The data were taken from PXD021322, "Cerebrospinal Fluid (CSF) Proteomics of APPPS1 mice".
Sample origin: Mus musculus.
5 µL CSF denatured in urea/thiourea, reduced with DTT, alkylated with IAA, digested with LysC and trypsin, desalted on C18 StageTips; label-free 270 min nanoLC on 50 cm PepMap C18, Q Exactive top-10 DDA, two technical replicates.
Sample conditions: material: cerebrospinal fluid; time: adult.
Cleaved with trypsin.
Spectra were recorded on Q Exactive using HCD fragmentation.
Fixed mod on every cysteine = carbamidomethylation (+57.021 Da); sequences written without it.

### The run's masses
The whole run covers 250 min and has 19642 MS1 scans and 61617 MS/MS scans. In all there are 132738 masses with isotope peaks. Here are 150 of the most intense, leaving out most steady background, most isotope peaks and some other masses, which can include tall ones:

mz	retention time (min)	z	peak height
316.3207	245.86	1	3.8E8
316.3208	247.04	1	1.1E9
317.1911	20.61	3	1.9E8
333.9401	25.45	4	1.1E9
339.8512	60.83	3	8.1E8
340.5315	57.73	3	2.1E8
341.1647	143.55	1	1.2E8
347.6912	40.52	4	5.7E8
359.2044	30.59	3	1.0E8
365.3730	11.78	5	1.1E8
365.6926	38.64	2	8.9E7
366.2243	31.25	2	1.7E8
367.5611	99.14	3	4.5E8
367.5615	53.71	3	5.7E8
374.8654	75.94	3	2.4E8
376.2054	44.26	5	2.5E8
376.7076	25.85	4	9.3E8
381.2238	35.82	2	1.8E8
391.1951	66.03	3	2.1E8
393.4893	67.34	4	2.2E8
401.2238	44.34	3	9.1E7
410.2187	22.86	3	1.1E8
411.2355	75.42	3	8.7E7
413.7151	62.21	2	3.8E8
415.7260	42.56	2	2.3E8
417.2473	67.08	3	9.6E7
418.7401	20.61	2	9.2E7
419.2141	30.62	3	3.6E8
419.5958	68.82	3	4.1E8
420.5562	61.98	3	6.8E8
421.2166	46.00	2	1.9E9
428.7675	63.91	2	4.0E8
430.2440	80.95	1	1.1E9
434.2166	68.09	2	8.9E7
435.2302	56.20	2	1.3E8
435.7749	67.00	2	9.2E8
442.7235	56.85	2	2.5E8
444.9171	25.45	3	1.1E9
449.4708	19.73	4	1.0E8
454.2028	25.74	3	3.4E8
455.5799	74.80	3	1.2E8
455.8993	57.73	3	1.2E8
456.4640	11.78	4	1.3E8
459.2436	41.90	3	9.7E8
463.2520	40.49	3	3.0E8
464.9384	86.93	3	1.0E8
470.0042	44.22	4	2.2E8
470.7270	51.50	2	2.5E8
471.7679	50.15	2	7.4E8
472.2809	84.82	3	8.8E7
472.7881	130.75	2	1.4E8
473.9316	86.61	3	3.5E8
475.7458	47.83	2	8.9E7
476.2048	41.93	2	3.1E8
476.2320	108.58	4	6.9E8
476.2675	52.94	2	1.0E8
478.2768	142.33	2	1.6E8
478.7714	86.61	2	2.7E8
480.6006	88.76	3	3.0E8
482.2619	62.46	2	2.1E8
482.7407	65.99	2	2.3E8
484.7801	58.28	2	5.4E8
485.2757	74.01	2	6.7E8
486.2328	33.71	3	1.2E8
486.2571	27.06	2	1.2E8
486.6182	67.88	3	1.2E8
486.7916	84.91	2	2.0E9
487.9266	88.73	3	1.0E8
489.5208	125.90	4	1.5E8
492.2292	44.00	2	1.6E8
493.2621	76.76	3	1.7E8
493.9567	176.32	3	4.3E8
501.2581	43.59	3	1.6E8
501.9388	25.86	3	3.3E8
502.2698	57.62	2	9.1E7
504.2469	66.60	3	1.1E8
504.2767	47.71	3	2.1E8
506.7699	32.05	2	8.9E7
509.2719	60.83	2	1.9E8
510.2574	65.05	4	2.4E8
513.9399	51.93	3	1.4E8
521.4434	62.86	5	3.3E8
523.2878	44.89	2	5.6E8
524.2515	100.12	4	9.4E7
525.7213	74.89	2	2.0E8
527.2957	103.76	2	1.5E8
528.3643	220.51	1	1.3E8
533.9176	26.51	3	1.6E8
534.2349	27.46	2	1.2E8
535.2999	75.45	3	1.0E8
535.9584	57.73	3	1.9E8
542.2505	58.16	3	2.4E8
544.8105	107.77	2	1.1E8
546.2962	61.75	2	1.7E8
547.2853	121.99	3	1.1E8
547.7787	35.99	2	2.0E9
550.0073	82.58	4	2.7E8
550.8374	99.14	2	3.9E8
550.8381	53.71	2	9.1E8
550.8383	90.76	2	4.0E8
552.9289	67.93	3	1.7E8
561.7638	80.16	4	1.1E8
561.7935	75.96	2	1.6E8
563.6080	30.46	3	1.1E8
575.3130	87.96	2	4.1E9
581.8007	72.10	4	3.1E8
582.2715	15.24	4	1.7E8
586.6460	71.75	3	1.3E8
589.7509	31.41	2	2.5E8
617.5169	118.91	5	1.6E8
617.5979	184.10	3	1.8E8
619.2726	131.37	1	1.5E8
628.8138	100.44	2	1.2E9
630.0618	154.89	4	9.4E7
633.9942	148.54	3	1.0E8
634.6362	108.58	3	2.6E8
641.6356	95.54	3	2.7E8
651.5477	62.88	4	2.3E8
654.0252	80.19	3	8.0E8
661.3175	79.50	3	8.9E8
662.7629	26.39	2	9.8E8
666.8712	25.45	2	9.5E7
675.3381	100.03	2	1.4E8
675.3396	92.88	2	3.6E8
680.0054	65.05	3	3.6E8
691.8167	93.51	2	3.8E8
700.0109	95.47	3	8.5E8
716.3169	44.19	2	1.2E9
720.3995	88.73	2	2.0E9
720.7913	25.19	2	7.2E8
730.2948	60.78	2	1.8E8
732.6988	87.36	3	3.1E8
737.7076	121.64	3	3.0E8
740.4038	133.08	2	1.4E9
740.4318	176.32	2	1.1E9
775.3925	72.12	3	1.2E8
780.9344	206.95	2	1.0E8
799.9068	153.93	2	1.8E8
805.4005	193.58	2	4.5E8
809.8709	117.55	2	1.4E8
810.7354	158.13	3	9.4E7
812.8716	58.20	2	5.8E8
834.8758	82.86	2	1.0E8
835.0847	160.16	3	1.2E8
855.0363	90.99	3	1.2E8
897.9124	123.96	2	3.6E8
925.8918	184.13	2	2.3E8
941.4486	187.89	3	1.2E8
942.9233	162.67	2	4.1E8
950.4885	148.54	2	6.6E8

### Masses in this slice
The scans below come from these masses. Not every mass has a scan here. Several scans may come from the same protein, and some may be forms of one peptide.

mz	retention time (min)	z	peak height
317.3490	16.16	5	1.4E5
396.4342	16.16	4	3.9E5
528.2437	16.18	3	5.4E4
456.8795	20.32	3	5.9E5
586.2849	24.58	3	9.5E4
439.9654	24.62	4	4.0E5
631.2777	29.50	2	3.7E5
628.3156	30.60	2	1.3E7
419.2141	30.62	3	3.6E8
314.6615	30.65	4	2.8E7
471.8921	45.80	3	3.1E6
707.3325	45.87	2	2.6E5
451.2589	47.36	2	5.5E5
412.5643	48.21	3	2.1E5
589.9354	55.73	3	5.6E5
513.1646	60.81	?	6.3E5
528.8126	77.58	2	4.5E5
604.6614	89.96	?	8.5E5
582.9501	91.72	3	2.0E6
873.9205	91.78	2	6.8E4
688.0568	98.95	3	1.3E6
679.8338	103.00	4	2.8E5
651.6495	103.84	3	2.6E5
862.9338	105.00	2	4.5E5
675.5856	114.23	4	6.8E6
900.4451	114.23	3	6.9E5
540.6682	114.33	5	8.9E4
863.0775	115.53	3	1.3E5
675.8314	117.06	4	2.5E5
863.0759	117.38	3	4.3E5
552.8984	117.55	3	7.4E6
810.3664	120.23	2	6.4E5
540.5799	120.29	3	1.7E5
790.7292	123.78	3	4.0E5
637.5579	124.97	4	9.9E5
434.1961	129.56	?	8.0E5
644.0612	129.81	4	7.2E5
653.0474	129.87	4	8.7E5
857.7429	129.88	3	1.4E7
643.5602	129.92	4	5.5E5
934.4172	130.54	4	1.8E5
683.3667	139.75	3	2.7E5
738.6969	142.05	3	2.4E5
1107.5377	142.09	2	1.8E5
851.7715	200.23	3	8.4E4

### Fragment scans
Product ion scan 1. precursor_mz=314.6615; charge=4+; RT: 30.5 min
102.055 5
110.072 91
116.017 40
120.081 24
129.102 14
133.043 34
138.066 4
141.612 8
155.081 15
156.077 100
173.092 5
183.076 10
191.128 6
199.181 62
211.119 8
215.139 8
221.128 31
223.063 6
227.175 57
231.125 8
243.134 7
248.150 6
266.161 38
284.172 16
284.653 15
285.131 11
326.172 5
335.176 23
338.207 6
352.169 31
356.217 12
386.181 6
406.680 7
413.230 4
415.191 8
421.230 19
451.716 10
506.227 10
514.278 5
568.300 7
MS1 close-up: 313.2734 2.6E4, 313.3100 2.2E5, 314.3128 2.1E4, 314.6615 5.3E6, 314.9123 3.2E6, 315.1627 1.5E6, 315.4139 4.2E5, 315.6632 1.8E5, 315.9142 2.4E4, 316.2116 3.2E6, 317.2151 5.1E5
Rank 1: LLEACTFHKH 99%
Protein: Serotransferrin (Tf, Q921I1)
Labelled peaks: 156.077 y1 +H, 284.172 y2 +K, 421.230 y3 +H, 211.119 y3^2, 568.300 y4 +F, 284.653 y4^2, 335.176 y5^2 +T, 415.191 y6^2 +C, 227.175 b2 +LL, 356.217 b3 +E, 138.066 y1-H2O, 266.161 y2-H2O, 326.172 y5-H2O^2, 406.680 y6-NH3^2, 506.227 y8-H2O^2, 338.207 b3-H2O, 199.181 a2, 215.139 LE-CO internal, 243.134 LE internal, 386.181 TFH internal, 413.230 FHK internal, 514.278 TFHK internal, 102.055 immonium E, 110.072 immonium H, 120.081 immonium F, 133.043 immonium C(cam)

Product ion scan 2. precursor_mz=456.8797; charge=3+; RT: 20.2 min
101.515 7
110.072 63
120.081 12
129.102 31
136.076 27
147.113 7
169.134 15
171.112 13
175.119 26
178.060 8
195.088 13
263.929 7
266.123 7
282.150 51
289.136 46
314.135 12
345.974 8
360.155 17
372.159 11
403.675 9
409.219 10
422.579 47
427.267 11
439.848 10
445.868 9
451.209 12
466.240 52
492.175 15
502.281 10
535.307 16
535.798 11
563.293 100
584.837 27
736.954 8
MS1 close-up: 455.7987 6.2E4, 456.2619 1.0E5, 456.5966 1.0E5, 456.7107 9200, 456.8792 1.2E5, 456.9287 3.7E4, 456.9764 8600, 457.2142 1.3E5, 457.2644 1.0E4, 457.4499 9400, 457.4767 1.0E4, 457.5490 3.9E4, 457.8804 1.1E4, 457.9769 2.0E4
Rank 1: GHHCLNSPGSFR 99%
Protein: Fibulin-1 (Fbln1, Q08879)
Labelled peaks: 175.119 y1 +R, 409.219 y3 +SF, 466.240 y4 +G, 563.293 y5 +P, 282.150 y5^2, 195.088 b2 +GH, 492.175 b4 +HC, 360.155 b6^2 +LN, 403.675 b7^2 +S, 314.135 b3-H2O, 451.209 parent-NH3^3, 110.072 immonium H, 120.081 immonium F

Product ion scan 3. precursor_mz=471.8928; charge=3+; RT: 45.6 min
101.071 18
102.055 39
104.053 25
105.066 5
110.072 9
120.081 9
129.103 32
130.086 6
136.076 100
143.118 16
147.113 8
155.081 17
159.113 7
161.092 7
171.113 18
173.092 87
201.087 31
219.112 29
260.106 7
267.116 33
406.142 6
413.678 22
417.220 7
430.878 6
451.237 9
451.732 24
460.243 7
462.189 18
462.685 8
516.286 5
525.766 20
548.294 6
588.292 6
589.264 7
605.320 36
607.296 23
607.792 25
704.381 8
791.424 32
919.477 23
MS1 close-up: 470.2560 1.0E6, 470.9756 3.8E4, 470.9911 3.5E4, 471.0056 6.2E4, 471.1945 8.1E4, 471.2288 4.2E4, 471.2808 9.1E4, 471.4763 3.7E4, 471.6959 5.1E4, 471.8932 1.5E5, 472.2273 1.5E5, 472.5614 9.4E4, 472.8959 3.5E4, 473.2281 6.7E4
Rank 1: AEYMQSVGNMRK 99%
Protein: Serotransferrin (Tf, Q921I1)
Labelled peaks: 147.113 y1 +K, 548.294 y4 +NMR, 605.320 y5 +G, 704.381 y6 +V, 791.424 y7 +S, 919.477 y8 +Q, 460.243 y8^2, 525.766 y9^2 +M, 607.296 y10^2 +Y, 201.087 b2 +AE, 129.103 y1-H2O, 130.086 y1-NH3, 588.292 y5-NH3, 451.237 y8-H2O^2, 451.732 y8-NH3^2, 173.092 a2, 260.106 MQ internal, 101.071 immonium Q, 102.055 immonium E, 104.053 immonium M, 136.076 immonium Y, 607.792 y10^2 13C

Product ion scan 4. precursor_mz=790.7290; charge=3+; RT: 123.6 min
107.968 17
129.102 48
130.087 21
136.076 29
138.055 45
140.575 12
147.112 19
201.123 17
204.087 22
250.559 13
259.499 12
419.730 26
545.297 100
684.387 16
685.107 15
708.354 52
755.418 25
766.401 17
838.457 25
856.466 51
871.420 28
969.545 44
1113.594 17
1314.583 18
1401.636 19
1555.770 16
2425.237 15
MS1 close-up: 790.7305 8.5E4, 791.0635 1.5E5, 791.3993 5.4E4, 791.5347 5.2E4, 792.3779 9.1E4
Rank 1: RLEWVATISGGGGNTYYPDSVK 90%
Protein: Immunoglobulin heavy variable 5-9 (Ighv5-9, A0A075B5Q2)
Labelled peaks: 147.112 y1 +K, 545.297 y5, 708.354 y6 +Y, 871.420 y7 +Y, 1314.583 y13, 1401.636 y14 +S, 684.387 b5, 755.418 b6 +A, 856.466 b7 +T, 969.545 b8 +I, 1113.594 b10 +SG, 129.102 y1-H2O, 130.087 y1-NH3, 838.457 b7-H2O, 419.730 b7-H2O^2, 201.123 IS internal, 136.076 immonium Y

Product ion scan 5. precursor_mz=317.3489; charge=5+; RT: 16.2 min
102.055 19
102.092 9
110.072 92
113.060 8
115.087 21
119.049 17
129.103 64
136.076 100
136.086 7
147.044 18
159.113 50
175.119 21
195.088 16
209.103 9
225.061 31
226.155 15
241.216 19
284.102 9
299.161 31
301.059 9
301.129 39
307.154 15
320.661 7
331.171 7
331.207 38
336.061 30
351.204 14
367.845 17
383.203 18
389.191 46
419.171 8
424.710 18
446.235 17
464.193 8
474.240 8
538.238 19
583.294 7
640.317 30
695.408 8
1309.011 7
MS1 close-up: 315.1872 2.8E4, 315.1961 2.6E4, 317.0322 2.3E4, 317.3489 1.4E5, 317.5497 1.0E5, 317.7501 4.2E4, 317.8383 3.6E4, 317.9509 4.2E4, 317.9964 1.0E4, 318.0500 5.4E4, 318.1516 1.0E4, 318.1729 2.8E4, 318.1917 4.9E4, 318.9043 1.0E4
Rank 1: YHYEAAAHGHDGVR 99%
Protein: Hyaluronan and proteoglycan link protein 4 (Hapln4, Q80WM4)
Labelled peaks: 175.119 y1 +R, 331.207 y3 +GV, 446.235 y4 +D, 583.294 y5 +H, 640.317 y6 +G, 320.661 y6^2, 389.191 y7^2 +H, 424.710 y8^2 +A, 307.154 y9^3 +A, 301.129 b2 +YH, 464.193 b3 +Y, 195.088 HG internal, 209.103 AH internal, 102.055 immonium E, 110.072 immonium H, 136.076 immonium Y

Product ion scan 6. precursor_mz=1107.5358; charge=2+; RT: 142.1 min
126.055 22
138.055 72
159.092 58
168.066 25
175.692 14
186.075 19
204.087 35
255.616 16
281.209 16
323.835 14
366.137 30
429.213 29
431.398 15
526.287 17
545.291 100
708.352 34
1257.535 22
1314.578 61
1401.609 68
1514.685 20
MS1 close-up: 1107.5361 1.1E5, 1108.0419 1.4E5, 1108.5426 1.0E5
Relative to scan 4, the neutral mass is about 156.11 Da lighter. The peaks in common include scan 4's y5, y6, y13 and y14.
Rank 1: LEWVATISGGGGNTYYPDSVK 90%
Protein: Immunoglobulin heavy variable 5-9 (Ighv5-9, A0A075B5Q2)
Labelled peaks: 545.291 y5, 708.352 y6 +Y, 1314.578 y13, 1401.609 y14 +S, 1514.685 y15 +I, 429.213 b3 +LEW, 159.092 immonium W

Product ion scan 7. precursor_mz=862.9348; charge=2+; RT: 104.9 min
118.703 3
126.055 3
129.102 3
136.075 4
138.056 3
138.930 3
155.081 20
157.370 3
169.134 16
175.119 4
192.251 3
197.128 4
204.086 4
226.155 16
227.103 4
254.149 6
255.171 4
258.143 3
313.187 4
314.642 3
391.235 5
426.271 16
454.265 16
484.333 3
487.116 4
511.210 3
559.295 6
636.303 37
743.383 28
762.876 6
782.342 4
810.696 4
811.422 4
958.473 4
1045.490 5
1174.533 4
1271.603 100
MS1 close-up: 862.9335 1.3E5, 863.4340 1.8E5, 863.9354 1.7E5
Rank 1: SLGPVPESSQPSPWTR 99%
Protein: Endothelin-3 (Edn3, P48299)
Labelled peaks: 175.119 y1 +R, 559.295 y4 +PWT, 743.383 y6 +PS, 958.473 y8 +SQ, 1045.490 y9 +S, 1174.533 y10 +E, 1271.603 y11 +P, 636.303 y11^2, 762.876 y14^2 +GPV, 258.143 b3 +SLG, 454.265 b5 +PV, 426.271 a5, 155.081 GP internal, 169.134 PV-CO internal, 197.128 PV internal, 227.103 PE internal, 254.149 GPV internal

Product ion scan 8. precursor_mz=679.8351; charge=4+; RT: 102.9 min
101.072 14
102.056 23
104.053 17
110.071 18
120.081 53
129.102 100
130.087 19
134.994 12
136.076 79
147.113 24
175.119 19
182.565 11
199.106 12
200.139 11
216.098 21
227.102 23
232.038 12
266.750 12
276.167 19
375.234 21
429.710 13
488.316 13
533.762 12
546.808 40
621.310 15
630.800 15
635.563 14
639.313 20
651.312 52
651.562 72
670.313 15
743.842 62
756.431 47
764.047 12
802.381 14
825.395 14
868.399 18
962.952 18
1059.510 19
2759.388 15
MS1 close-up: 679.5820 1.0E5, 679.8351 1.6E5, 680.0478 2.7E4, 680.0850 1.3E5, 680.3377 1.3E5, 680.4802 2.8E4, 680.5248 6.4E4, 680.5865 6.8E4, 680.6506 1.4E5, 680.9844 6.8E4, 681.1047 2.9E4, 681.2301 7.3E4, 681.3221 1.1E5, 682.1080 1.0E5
Rank 1: LPEGTTPEKYLGAEYMQSVGNM[Oxidation]RK selected as M+1 40% / LPEGTTPEKYLGAEYM[Oxidation]QSVGNMRK selected as M+1 15%
Localization is not certain.
Protein: Serotransferrin (Tf, Q921I1), if the peptide is right
Labelled peaks (top candidate): 147.113 y1 +K, 621.310 y5, 533.762 y9^2, 743.842 y13^2, 651.312 y23^4, 825.395 b8, 129.102 y1-H2O, 130.087 y1-NH3, 101.072 immonium Q, 102.056 immonium E, 104.053 immonium M, 136.076 immonium Y, 651.562 y23^4 13C

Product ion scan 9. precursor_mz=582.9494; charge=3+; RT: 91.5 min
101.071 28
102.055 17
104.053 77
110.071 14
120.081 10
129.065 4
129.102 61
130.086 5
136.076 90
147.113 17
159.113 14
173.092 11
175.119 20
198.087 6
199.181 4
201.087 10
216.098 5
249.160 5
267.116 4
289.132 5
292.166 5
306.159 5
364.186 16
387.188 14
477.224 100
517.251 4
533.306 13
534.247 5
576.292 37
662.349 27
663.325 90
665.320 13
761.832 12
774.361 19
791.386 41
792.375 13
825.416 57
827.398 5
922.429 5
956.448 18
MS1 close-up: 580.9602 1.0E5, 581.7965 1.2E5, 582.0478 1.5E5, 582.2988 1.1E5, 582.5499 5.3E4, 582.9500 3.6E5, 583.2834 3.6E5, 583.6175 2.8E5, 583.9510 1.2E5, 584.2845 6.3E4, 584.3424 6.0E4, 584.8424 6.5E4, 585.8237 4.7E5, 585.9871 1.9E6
Rank 1: KYLGAEYMQSVGNMR 99%
Protein: Serotransferrin (Tf, Q921I1)
Labelled peaks: 175.119 y1 +R, 306.159 y2 +M, 477.224 y4 +GN, 576.292 y5 +V, 663.325 y6 +S, 791.386 y7 +Q, 922.429 y8 +M, 292.166 b2 +KY, 533.306 b5 +LGA, 662.349 b6 +E, 825.416 b7 +Y, 956.448 b8 +M, 289.132 y2-NH3, 774.361 y7-NH3, 387.188 y7-H2O^2, 534.247 b9-NH3^2, 129.065 GA internal, 173.092 AE-CO internal, 198.087 QS-H2O internal, 201.087 AE internal, 216.098 QS internal, 101.071 immonium Q, 102.055 immonium E, 104.053 immonium M, 136.076 immonium Y

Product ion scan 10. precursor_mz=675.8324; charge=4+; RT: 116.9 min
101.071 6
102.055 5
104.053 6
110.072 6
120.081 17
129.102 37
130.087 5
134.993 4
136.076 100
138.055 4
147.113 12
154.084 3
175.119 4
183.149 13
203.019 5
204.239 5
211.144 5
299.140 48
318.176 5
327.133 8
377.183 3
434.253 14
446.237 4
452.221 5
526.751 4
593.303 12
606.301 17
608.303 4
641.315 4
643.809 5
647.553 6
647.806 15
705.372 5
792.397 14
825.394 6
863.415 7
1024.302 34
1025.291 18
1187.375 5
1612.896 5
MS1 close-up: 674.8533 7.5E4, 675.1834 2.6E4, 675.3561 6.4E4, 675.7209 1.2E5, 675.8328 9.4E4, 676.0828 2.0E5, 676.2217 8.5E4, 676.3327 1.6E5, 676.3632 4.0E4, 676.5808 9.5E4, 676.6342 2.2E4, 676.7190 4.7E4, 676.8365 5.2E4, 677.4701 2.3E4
Rank 1: LPEGTTPEKYLGAEYMQSVGN[Deamidated]MRK 90%
Protein: Serotransferrin (Tf, Q921I1)
Labelled peaks: 147.113 y1 +K, 434.253 y3 +MR, 606.301 y5 +GN[Deamidated], 705.372 y6 +V, 792.397 y7 +S, 211.144 b2 +LP, 825.394 b8, 129.102 y1-H2O, 130.087 y1-NH3, 452.221 y8-NH3^2, 183.149 a2, 101.071 immonium Q, 102.055 immonium E, 104.053 immonium M, 136.076 immonium Y

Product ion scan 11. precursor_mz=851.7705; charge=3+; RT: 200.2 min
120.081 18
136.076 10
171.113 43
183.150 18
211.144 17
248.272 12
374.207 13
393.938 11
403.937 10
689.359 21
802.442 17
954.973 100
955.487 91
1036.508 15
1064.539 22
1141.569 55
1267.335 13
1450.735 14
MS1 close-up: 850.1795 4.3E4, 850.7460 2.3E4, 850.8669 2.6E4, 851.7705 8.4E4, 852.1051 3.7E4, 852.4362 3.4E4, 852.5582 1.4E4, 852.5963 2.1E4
Rank 1: AVTPLYPANQADIIFDITEGNLR with a sodium ion in place of a proton (+21.982 Da); the site is not settled 40%
Protein: Fibulin-1 (Fbln1, Q08879), if the peptide is right
Labelled peaks: 689.359 y6, 802.442 y7 +I, 1064.539 y9 +FD, 954.973 y17^2, 1036.508 y18^2 +Y, 1141.569 y20^2 +PL, 171.113 b2 +AV, 183.150 PL-CO internal, 211.144 PL internal, 374.207 PLY internal, 120.081 immonium F, 136.076 immonium Y

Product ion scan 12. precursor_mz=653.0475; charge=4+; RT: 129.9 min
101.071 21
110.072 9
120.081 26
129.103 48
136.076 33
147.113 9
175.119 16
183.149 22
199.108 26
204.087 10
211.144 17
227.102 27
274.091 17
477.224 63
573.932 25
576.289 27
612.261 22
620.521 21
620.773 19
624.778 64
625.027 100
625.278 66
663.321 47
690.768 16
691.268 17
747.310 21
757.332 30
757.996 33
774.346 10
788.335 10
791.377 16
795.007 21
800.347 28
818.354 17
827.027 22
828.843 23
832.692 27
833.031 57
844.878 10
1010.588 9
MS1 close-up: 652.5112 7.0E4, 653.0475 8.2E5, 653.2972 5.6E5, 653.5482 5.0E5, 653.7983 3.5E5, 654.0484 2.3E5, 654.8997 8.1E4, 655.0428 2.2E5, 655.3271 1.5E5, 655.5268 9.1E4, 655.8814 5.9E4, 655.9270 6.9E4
Relative to scan 9, this peptide measures about 862.33 Da heavier. The peaks in common include that scan's y1, y4, y5, y6 and y7.
Rank 1: LPEGTTPEKYLGAEYMQSVGNMR and a calcium ion in place of two protons (+37.947 Da), position not fixed by the fragments 90%
Protein: Serotransferrin (Tf, Q921I1)
Labelled peaks: 175.119 y1 +R, 477.224 y4 +GNM, 576.289 y5 +V, 663.321 y6 +S, 791.377 y7 +Q, 690.768 y12^2, 747.310 y13^2 +L, 828.843 y14^2 +Y, 757.332 y20^3, 800.347 y21^3 +E, 832.692 y22^3 +P, 624.778 y22^4, 211.144 b2 +LP, 774.346 y7-NH3, 183.149 a2, 101.071 immonium Q, 136.076 immonium Y, 625.027 y22^4 13C, 625.278 y22^4 13C2, 691.268 y12^2 13C, 833.031 y22^3 13C

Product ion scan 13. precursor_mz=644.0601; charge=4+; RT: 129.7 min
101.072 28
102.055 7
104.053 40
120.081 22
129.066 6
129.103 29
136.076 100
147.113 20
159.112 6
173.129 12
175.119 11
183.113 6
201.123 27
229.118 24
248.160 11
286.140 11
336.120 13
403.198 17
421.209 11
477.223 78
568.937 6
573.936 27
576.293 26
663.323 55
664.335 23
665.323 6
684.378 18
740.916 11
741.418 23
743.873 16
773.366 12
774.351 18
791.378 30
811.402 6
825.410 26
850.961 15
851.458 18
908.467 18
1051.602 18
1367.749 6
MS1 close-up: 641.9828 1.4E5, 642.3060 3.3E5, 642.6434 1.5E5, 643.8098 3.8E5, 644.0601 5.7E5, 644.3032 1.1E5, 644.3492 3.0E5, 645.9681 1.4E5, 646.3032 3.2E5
Rank 1: LPEGTTPEKYLGAEYMQSVGNMR selected as M+2 90%
Protein: Serotransferrin (Tf, Q921I1)
Labelled peaks: 175.119 y1 +R, 477.223 y4 +GNM, 576.293 y5 +V, 663.323 y6 +S, 791.378 y7 +Q, 825.410 b8, 743.873 b14^2, 773.366 y7-H2O, 774.351 y7-NH3, 129.066 GA internal, 403.198 EKY-H2O internal, 421.209 EKY internal, 101.072 immonium Q, 102.055 immonium E, 104.053 immonium M, 136.076 immonium Y

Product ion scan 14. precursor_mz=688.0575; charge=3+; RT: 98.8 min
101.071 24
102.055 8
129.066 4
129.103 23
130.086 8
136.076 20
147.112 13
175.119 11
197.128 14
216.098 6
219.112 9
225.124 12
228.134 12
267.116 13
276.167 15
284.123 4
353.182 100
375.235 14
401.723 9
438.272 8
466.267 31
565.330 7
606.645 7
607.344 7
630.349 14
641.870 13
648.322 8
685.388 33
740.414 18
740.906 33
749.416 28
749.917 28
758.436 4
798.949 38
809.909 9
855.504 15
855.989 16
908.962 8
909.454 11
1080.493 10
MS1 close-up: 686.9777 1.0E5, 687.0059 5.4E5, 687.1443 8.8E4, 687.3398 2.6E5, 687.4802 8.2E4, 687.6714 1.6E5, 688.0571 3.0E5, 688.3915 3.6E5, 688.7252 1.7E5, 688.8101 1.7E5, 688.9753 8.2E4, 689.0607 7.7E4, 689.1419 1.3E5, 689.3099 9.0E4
Rank 1: [Gln->pyro-Glu]-QIQLVQSGPELKKPGETVK 99%
Protein: Igh protein (Igh, Q99LA6)
Labelled peaks: 147.112 y1 +K, 630.349 y6, 758.436 y7 +K, 641.870 y12^2, 685.388 y13^2 +S, 749.416 y14^2 +Q, 798.949 y15^2 +V, 855.504 y16^2 +L, 225.124 b2 +[Gln->pyro-Glu]-QI, 353.182 b3 +Q, 466.267 b4 +L, 565.330 b5 +V, 129.103 y1-H2O, 130.086 y1-NH3, 740.414 y14-H2O^2, 740.906 y14-NH3^2, 197.128 a2, 438.272 a4, 216.098 QS internal, 228.134 VQ internal, 284.123 GPE internal, 101.071 immonium Q, 102.055 immonium E, 749.917 y14^2 13C

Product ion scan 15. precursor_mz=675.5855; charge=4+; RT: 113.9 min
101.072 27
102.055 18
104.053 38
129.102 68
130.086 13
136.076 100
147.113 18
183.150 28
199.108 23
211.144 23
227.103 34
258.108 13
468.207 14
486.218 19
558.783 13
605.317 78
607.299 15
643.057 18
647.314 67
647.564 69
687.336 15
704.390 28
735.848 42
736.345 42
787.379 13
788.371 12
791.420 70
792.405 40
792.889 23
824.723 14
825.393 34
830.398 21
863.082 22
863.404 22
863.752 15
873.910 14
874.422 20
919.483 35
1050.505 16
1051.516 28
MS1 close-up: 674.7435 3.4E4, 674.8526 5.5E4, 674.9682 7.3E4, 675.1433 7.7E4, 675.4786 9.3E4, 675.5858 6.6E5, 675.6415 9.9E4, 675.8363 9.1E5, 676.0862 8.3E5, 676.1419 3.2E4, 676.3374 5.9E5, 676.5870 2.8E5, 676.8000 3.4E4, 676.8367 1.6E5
Against scan 10, this peptide measures about 0.99 Da lighter. Shared peaks include scan 10's b2, b8 and y1. Moved by the same mass: that scan's y5 to 605.317, y6 to 704.390, y7 to 791.420.
Rank 1: LPEGTTPEKYLGAEYMQSVGNMRK 99%
Protein: Serotransferrin (Tf, Q921I1)
Labelled peaks: 147.113 y1 +K, 605.317 y5, 704.390 y6 +V, 791.420 y7 +S, 919.483 y8 +Q, 1050.505 y9 +M, 607.299 y10^2 +Y, 735.848 y13^2 +GAE, 873.910 y15^2 +YL, 787.379 y21^3, 830.398 y22^3 +E, 647.314 y23^4 +P, 211.144 b2 +LP, 825.393 b8, 558.783 b10^2 +KY, 129.102 y1-H2O, 130.086 y1-NH3, 183.150 a2, 199.108 TP internal, 227.103 PE internal, 258.108 GAE internal, 486.218 PEGTT internal, 101.072 immonium Q, 102.055 immonium E, 104.053 immonium M, 136.076 immonium Y, 647.564 y23^4 13C, 736.345 y13^2 13C

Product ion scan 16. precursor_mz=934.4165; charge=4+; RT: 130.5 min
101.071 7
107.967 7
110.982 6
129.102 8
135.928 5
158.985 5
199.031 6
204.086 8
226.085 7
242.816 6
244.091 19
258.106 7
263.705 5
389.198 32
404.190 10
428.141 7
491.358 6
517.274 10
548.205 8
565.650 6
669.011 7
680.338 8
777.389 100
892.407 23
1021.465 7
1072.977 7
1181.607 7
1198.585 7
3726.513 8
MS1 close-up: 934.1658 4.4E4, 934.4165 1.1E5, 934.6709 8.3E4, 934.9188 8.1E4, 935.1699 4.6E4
Rank 1: ENSDFVQGNGADLQDPAKIPDEEDQEDPYLNDR selected as M+1 50% / ENSDFVQGN[Deamidated]GADLQDPAKIPDEEDQEDPYLNDR 5%
The 1 Da shift has two readings: isotope or deamidation.
Protein: Fibulin-1 (Fbln1, Q08879), if the peptide is right
Labelled peaks (top candidate): 404.190 y3 +NDR, 517.274 y4 +L, 680.338 y5 +Y, 777.389 y6 +P, 389.198 y6^2, 1021.465 y8 +ED, 244.091 b2 +EN, 226.085 b2-H2O, 428.141 b4-H2O, 258.106 QE internal, 101.071 immonium Q

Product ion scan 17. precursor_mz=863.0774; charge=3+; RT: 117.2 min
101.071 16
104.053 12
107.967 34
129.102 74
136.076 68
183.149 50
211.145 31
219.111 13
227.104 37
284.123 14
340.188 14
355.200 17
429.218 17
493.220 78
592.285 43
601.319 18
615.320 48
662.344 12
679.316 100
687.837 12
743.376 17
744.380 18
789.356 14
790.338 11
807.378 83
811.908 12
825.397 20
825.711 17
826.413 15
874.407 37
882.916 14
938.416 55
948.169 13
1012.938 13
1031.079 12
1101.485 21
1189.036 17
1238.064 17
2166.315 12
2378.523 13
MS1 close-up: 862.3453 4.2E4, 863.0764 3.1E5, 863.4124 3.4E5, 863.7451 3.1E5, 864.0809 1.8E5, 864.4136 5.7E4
Against scan 15, the neutral mass is about 112.10 Da lighter. Recurring here: scan 15's b2 and b8. Shifted by that mass: scan 15's y5 to 493.220 (y4 here), y6 to 592.285 (y5 here), y7 to 679.316 (y6 here), y8 to 807.378 (y7 here), y9 to 938.416 (y8 here).
Rank 1: LPEGTTPEKYLGAEYMQSVGNM[Oxidation]R 90%
Protein: Serotransferrin (Tf, Q921I1)
Labelled peaks: 493.220 y4, 592.285 y5 +V, 679.316 y6 +S, 807.378 y7 +Q, 938.416 y8 +M, 1101.485 y9 +Y, 1189.036 y21^2, 211.145 b2 +LP, 340.188 b3 +E, 825.397 b8, 615.320 b11^2 +KYL, 429.218 y4-CH4SO, 743.376 y7-CH4SO, 789.356 y7-H2O, 790.338 y7-NH3, 183.149 a2, 227.104 PE internal, 284.123 PEG internal, 355.200 PEK internal, 101.071 immonium Q, 104.053 immonium M, 136.076 immonium Y

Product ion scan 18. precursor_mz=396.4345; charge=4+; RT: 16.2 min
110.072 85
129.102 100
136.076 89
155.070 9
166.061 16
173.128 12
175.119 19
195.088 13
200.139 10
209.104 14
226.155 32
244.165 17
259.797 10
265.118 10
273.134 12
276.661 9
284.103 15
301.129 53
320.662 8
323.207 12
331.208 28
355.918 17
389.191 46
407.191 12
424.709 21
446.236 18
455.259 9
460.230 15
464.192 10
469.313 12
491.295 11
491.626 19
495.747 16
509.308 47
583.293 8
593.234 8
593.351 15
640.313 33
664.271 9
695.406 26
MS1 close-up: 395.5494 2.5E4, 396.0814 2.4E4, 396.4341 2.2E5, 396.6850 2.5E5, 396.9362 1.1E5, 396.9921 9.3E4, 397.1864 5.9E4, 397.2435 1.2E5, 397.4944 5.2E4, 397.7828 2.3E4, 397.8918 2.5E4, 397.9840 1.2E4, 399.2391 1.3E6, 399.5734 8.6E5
Same neutral mass as scan 5, at another charge and at about the same time. Shared peaks include that scan's y1, y3, y4, y5, y6, y6^2, y7^2 and y8^2.
Rank 1: YHYEAAAHGHDGVR 99%
Protein: Hyaluronan and proteoglycan link protein 4 (Hapln4, Q80WM4)
Labelled peaks: 175.119 y1 +R, 331.208 y3 +GV, 446.236 y4 +D, 583.293 y5 +H, 640.313 y6 +G, 320.662 y6^2, 389.191 y7^2 +H, 259.797 y7^3, 424.709 y8^2 +A, 460.230 y9^2 +A, 495.747 y10^2 +A, 301.129 b2 +YH, 464.192 b3 +Y, 593.234 b4 +E, 664.271 b5 +A, 273.134 a2, 195.088 HG internal, 209.104 AH internal, 110.072 immonium H, 136.076 immonium Y

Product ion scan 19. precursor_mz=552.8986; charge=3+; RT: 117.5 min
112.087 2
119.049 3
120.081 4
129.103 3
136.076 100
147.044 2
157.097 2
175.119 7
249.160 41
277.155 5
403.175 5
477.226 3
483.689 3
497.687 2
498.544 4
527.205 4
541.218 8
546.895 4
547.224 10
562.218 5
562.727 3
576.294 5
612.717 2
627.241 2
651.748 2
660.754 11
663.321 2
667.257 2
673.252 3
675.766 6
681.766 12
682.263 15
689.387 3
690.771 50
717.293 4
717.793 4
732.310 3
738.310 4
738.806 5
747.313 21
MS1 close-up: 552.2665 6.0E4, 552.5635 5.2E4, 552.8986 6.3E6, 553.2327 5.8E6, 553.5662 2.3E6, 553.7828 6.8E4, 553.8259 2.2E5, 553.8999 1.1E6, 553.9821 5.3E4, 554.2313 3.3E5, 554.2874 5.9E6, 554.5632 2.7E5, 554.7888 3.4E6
Rank 1: YLGAEYMQSVGNMR + a calcium ion in place of two protons (+37.947 Da) (site open) 40%
Protein: Serotransferrin (Tf, Q921I1), if the peptide is right
Labelled peaks: 175.119 y1 +R, 477.226 y4 +GNM, 576.294 y5 +V, 663.321 y6 +S, 690.771 y12^2, 747.313 y13^2 +L, 498.544 y13^3, 277.155 b2 +YL, 403.175 y3-NH3, 681.766 y12-H2O^2, 682.263 y12-NH3^2, 738.310 y13-H2O^2, 738.806 y13-NH3^2, 249.160 a2, 546.895 parent-H2O^3, 547.224 parent-NH3^3, 129.103 VG-CO internal, 157.097 VG internal, 112.087 immonium R-NH3, 136.076 immonium Y

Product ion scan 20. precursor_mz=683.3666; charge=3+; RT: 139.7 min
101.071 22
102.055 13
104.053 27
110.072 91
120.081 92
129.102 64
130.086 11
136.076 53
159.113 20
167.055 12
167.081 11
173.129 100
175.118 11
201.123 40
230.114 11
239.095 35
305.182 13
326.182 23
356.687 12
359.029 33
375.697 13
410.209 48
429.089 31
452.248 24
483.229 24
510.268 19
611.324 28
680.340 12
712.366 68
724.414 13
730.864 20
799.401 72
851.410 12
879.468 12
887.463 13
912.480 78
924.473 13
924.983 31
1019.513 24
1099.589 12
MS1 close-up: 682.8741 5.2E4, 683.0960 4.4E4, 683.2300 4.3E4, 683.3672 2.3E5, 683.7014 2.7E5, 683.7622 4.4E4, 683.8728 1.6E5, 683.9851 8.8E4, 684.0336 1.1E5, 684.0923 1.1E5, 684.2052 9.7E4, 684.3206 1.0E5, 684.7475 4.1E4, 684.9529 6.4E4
Rank 1: SLPGRGDPVASVLSPYFGTK 90%
Protein: Multiple inositol polyphosphate phosphatase 1 (Minpp1, Q9Z2L6)
Labelled peaks: 305.182 y3 +GTK, 452.248 y4 +F, 712.366 y6 +PY, 356.687 y6^2, 799.401 y7 +S, 912.480 y8 +L, 201.123 b2 +SL, 879.468 b9, 129.102 y1-H2O, 130.086 y1-NH3, 1019.513 b11-H2O, 510.268 b11-H2O^2, 173.129 a2, 483.229 PGRGD internal, 120.081 immonium F, 136.076 immonium Y

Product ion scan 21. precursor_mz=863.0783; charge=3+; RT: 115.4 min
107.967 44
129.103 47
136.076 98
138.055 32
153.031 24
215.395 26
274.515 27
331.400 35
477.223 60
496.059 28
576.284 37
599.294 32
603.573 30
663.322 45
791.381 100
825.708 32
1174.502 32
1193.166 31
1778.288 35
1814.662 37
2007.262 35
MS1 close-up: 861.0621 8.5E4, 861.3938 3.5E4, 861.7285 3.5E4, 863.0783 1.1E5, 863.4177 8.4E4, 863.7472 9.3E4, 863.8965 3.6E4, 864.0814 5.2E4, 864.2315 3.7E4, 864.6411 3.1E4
Against scan 12, this peptide measures about 21.95 Da lighter. Shared peaks include that scan's y4, y5, y6 and y7.
Rank 1: LPEGTTPEKYLGAEYM[Oxidation]QSVGNMR 60%
Protein: Serotransferrin (Tf, Q921I1), if the peptide is right
Labelled peaks: 477.223 y4, 576.284 y5 +V, 663.322 y6 +S, 791.381 y7 +Q, 599.294 b6, 136.076 immonium Y

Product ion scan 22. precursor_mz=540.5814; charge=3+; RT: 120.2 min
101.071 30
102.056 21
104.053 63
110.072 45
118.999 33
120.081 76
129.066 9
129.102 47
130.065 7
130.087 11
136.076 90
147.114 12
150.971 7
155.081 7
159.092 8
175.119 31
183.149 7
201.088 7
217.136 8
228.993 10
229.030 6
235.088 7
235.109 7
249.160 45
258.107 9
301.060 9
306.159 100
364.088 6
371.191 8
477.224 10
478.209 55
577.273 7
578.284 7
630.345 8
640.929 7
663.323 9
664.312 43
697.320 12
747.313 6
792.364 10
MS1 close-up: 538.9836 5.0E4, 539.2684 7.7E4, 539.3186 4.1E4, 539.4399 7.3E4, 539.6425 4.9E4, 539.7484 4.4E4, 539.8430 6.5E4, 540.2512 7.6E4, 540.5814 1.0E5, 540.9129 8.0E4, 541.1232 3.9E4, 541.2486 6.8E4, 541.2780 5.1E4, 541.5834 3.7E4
Rank 1: YLGAEYMQSVGN[Deamidated]MR 90%
Protein: Serotransferrin (Tf, Q921I1)
Labelled peaks: 175.119 y1 +R, 306.159 y2 +M, 478.209 y4 +GN[Deamidated], 577.273 y5 +V, 664.312 y6 +S, 792.364 y7 +Q, 697.320 b6, 249.160 a2, 129.066 GA internal, 201.088 AE internal, 258.107 GAE internal, 371.191 LGAE internal, 101.071 immonium Q, 102.056 immonium E, 104.053 immonium M, 136.076 immonium Y

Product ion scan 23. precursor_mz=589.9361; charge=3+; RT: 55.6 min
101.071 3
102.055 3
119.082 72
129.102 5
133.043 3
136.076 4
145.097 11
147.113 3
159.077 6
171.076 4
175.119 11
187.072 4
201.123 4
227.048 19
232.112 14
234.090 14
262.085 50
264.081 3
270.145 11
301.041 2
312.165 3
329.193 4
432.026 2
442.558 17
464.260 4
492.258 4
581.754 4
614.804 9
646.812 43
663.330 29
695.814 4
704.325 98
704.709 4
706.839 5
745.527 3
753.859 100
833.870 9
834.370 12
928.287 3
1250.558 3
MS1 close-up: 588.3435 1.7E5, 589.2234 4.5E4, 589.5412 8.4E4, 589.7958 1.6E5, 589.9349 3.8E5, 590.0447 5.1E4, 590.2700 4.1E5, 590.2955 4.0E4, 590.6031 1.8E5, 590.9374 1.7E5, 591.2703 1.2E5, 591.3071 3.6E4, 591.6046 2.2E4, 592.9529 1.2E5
Rank 1: TCVDINECQRYPGR 99%
Protein: Fibulin-1 (Fbln1, Q08879)
Labelled peaks: 175.119 y1 +R, 329.193 y3 +PG, 492.258 y4 +Y, 646.812 y10^2, 704.325 y11^2 +D, 753.859 y12^2 +V, 833.870 y13^2 +C, 262.085 b2 +TC, 312.165 y3-NH3, 581.754 y9-NH3^2, 695.814 y11-NH3^2, 234.090 a2, 101.071 immonium Q, 102.055 immonium E, 133.043 immonium C(cam), 136.076 immonium Y, 834.370 y13^2 13C

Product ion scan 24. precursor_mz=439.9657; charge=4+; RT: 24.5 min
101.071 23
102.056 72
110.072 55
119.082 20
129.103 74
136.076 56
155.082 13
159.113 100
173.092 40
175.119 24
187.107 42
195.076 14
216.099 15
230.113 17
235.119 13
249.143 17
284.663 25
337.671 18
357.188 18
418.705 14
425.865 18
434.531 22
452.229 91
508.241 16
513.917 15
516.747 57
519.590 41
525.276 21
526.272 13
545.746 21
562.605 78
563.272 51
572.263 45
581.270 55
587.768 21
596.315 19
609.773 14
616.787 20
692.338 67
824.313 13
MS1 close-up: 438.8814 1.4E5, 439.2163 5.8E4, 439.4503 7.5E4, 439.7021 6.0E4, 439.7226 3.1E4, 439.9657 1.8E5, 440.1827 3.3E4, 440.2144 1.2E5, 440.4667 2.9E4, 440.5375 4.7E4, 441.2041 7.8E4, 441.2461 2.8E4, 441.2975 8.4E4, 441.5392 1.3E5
Rank 1: AERPAAEEMRETGGPR 99%
Protein: Endothelin-3 (Edn3, P48299)
Labelled peaks: 175.119 y1 +R, 452.229 y8^2, 516.747 y9^2 +E, 581.270 y10^2 +E, 616.787 y11^2 +A, 519.590 y14^3 +RPA, 562.605 y15^3 +E, 357.188 b3 +AER, 525.276 b5 +PA, 596.315 b6 +A, 572.263 y10-H2O^2, 173.092 a2, 216.099 TGG internal, 102.056 immonium E

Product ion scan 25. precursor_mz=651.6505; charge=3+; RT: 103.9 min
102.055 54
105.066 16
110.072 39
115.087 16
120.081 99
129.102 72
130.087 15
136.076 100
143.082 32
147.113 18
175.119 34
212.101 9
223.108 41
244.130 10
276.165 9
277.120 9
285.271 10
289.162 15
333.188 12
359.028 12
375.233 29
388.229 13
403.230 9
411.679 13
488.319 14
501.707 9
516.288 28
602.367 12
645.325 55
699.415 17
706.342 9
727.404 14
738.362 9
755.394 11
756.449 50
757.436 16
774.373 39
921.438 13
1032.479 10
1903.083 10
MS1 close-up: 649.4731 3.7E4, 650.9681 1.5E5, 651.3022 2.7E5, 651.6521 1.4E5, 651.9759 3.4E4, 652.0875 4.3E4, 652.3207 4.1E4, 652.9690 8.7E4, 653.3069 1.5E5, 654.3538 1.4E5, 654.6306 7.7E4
Rank 1: DKEPLTAYNFEEQVNR 99%
Protein: Multiple inositol polyphosphate phosphatase 1 (Minpp1, Q9Z2L6)
Labelled peaks: 175.119 y1 +R, 289.162 y2 +N, 388.229 y3 +V, 516.288 y4 +Q, 645.325 y5 +E, 774.373 y6 +E, 921.438 y7 +F, 244.130 b2 +DK, 755.394 b7, 1032.479 b9 +YN, 738.362 b7-NH3, 277.120 FE internal, 102.055 immonium E, 120.081 immonium F, 136.076 immonium Y

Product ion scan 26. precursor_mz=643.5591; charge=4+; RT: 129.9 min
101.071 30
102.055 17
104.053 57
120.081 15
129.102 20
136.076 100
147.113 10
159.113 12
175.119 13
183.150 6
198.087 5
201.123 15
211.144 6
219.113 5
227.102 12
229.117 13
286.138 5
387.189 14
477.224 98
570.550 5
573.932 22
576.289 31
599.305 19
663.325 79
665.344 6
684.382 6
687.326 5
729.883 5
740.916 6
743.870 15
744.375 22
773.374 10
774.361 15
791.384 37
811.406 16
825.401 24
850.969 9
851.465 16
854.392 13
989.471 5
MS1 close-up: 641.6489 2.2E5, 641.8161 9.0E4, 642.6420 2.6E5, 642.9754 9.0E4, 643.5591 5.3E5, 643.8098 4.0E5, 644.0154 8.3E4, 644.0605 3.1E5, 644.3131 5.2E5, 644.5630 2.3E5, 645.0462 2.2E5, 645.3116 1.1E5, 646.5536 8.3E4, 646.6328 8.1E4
Compared with scan 17, the neutral mass is about 16.00 Da lighter. Recurring here: that scan's b2 and b8. Shifted by that mass: that scan's y4 to 477.224, y5 to 576.289, y6 to 663.325, y7 to 791.384.
Rank 1: LPEGTTPEKYLGAEYMQSVGNMR 90%
Protein: Serotransferrin (Tf, Q921I1)
Labelled peaks: 175.119 y1 +R, 477.224 y4 +GNM, 576.289 y5 +V, 663.325 y6 +S, 791.384 y7 +Q, 211.144 b2 +LP, 599.305 b6, 825.401 b8 +PE, 743.870 b14^2, 773.374 y7-H2O, 774.361 y7-NH3, 387.189 y7-H2O^2, 989.471 b18-H2O^2, 183.150 a2, 227.102 PE internal, 101.071 immonium Q, 102.055 immonium E, 104.053 immonium M, 136.076 immonium Y, 744.375 b14^2 13C

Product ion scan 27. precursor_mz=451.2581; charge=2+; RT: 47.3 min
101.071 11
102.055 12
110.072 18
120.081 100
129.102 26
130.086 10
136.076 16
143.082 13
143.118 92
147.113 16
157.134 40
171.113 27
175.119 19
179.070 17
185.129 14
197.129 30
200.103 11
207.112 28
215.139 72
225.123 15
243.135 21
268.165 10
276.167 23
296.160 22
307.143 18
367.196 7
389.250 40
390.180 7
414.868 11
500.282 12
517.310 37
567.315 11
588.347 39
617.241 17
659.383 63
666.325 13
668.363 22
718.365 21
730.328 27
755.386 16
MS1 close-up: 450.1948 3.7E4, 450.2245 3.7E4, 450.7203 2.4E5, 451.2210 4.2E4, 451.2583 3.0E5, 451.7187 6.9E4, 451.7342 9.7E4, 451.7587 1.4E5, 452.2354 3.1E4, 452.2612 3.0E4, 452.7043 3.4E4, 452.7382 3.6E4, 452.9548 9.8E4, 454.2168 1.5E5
Rank 1: ELAAQITR 98%
Protein: alpha-1,2-Mannosidase (Man1c1, Q6NXK9)
Labelled peaks: 175.119 y1 +R, 276.167 y2 +T, 389.250 y3 +I, 517.310 y4 +Q, 588.347 y5 +A, 659.383 y6 +A, 243.135 b2 +EL, 500.282 y4-NH3, 225.123 b2-H2O, 296.160 b3-H2O, 367.196 b4-H2O, 102.055 a1, 215.139 a2, 101.071 immonium Q

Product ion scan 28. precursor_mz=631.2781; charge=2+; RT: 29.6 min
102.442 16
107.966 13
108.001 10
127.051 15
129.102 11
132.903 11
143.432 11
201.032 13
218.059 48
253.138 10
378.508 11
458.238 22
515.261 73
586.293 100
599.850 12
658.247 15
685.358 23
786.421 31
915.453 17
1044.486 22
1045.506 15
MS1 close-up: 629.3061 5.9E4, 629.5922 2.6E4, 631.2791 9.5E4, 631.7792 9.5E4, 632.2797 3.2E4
Rank 1: GCEETVAGPGER 99%
Protein: Endothelin-3 (Edn3, P48299)
Labelled peaks: 458.238 y4, 515.261 y5 +G, 586.293 y6 +A, 685.358 y7 +V, 786.421 y8 +T, 915.453 y9 +E, 1044.486 y10 +E, 218.059 b2 +GC, 658.247 b6-H2O

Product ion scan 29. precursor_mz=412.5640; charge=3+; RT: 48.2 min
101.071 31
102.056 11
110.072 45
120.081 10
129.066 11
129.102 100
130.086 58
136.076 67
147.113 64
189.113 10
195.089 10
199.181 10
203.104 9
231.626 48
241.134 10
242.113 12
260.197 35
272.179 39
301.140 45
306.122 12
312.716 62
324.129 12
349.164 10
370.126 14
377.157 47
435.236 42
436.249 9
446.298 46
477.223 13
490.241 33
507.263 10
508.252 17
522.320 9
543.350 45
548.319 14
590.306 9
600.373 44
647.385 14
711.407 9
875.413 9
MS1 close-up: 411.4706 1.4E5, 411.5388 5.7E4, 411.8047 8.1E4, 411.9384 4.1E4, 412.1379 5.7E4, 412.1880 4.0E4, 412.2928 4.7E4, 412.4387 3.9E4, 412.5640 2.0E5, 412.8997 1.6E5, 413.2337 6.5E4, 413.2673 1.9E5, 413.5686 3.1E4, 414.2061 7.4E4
Rank 1: EGHALQGPSVLK 99%
Protein: Sushi, von Willebrand factor type A, EGF and pentraxin domain-containing protein 1 (Svep1, A2AVA0)
Labelled peaks: 147.113 y1 +K, 260.197 y2 +L, 446.298 y4 +SV, 543.350 y5 +P, 272.179 y5^2, 600.373 y6 +G, 324.129 b3 +EGH, 508.252 b5 +AL, 129.102 y1-H2O, 130.086 y1-NH3, 711.407 y7-NH3, 306.122 b3-H2O, 377.157 b4-H2O, 490.241 b5-H2O, 102.056 a1, 195.089 GH internal, 242.113 GPS internal, 101.071 immonium Q, 110.072 immonium H

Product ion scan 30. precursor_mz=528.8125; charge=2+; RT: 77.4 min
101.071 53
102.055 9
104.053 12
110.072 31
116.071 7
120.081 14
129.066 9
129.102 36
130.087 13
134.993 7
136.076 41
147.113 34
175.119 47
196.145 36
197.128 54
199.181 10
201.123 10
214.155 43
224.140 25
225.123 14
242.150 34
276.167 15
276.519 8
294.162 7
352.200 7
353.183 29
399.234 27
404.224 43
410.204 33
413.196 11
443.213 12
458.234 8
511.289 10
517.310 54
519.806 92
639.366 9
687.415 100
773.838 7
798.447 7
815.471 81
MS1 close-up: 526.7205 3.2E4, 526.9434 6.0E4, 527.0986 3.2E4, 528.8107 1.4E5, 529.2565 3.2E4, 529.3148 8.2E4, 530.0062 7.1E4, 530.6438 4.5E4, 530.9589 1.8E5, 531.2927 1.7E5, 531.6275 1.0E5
Rank 1: QLQGLLQTR 99%
Protein: Multiple inositol polyphosphate phosphatase 1 (Minpp1, Q9Z2L6)
Labelled peaks: 175.119 y1 +R, 276.167 y2 +T, 404.224 y3 +Q, 517.310 y4 +L, 687.415 y6 +GL, 815.471 y7 +Q, 242.150 b2 +QL, 798.447 y7-NH3, 399.234 y7-H2O^2, 224.140 b2-H2O, 225.123 b2-NH3, 352.200 b3-H2O, 353.183 b3-NH3, 410.204 b4-NH3, 101.071 a1, 214.155 a2, 519.806 parent-H2O^2

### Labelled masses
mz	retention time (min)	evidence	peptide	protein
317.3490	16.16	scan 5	YHYEAAAHGHDGVR	Hapln4
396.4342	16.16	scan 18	YHYEAAAHGHDGVR	Hapln4
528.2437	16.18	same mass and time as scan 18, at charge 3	YHYEAAAHGHDGVR	Hapln4
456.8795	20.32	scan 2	GHHCLNSPGSFR	Fbln1
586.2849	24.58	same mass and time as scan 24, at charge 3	AERPAAEEMRETGGPR	Edn3
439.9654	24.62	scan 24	AERPAAEEMRETGGPR	Edn3
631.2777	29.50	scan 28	GCEETVAGPGER	Edn3
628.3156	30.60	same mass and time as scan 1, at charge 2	LLEACTFHKH	Tf
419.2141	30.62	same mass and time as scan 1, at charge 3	LLEACTFHKH	Tf
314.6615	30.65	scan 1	LLEACTFHKH	Tf
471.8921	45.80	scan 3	AEYMQSVGNMRK	Tf
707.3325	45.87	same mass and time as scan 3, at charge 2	AEYMQSVGNMRK	Tf
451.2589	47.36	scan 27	ELAAQITR	Man1c1
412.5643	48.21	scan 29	EGHALQGPSVLK	Svep1
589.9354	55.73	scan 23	TCVDINECQRYPGR	Fbln1
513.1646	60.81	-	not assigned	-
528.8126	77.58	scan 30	QLQGLLQTR	Minpp1
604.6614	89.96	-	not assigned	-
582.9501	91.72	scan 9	KYLGAEYMQSVGNMR	Tf
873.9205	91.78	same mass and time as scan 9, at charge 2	KYLGAEYMQSVGNMR	Tf
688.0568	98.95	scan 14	[Gln->pyro-Glu]-QIQLVQSGPELKKPGETVK	Igh
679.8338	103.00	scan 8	LPEGTTPEKYLGAEYMQSVGNM[Oxidation]RK selected as M+1 (only a guess)	Tf, if the peptide is right
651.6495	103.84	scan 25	DKEPLTAYNFEEQVNR	Minpp1
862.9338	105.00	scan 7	SLGPVPESSQPSPWTR	Edn3
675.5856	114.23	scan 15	LPEGTTPEKYLGAEYMQSVGNMRK	Tf
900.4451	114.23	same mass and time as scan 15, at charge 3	LPEGTTPEKYLGAEYMQSVGNMRK	Tf
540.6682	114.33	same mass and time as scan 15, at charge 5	LPEGTTPEKYLGAEYMQSVGNMRK	Tf
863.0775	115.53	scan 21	LPEGTTPEKYLGAEYM[Oxidation]QSVGNMR (uncertain)	Tf, if the peptide is right
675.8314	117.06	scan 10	LPEGTTPEKYLGAEYMQSVGN[Deamidated]MRK	Tf
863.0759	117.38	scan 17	LPEGTTPEKYLGAEYMQSVGNM[Oxidation]R	Tf
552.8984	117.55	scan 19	YLGAEYMQSVGNMR, carrying a calcium ion in place of two protons (+37.947 Da) at an undetermined site (only a guess)	Tf, if the peptide is right
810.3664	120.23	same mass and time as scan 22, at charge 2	YLGAEYMQSVGN[Deamidated]MR	Tf
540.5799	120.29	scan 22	YLGAEYMQSVGN[Deamidated]MR	Tf
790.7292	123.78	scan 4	RLEWVATISGGGGNTYYPDSVK	Ighv5-9
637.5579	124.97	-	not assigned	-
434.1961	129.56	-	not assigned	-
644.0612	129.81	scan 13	LPEGTTPEKYLGAEYMQSVGNMR selected as M+2	Tf
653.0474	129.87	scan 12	LPEGTTPEKYLGAEYMQSVGNMR with a calcium ion in place of two protons (+37.947 Da) (unlocalised)	Tf
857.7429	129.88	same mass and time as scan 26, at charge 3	LPEGTTPEKYLGAEYMQSVGNMR	Tf
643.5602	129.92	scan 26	LPEGTTPEKYLGAEYMQSVGNMR	Tf
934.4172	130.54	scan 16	ENSDFVQGNGADLQDPAKIPDEEDQEDPYLNDR selected as M+1 (only a guess)	Fbln1, if the peptide is right
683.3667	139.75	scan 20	SLPGRGDPVASVLSPYFGTK	Minpp1
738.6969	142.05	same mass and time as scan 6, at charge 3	LEWVATISGGGGNTYYPDSVK	Ighv5-9
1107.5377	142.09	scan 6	LEWVATISGGGGNTYYPDSVK	Ighv5-9
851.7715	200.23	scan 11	AVTPLYPANQADIIFDITEGNLR plus a sodium ion in place of a proton (+21.982 Da), site not determined (only a guess)	Fbln1, if the peptide is right

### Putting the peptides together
- Scans 1, 3, 9, 10, 12, 13, 15, 17, 22 and 26: 6 peptides of Serotransferrin (Tf, Q921I1). These scans cover residues 659-682 and 688-697 of its 697 residues. Scans 8, 19 and 21 may belong here too.
- Scans 2 and 23: 2 peptides of Fibulin-1 (Fbln1, Q08879). These scans cover residues 372-383 and 398-411 of its 705 residues. Scans 11 and 16 may belong here too.
- Scans 4 and 6: 2 peptides of Immunoglobulin heavy variable 5-9 (Ighv5-9, A0A075B5Q2). These scans cover residues 63-84 of its 117 residues.
- Scans 7, 24 and 28: 3 peptides of Endothelin-3 (Edn3, P48299). These scans cover residues 45-56, 141-156 and 186-201 of its 214 residues.
- Scans 20, 25 and 30: 3 peptides of Multiple inositol polyphosphate phosphatase 1 (Minpp1, Q9Z2L6). These scans cover residues 31-50, 104-112 and 380-395 of its 481 residues.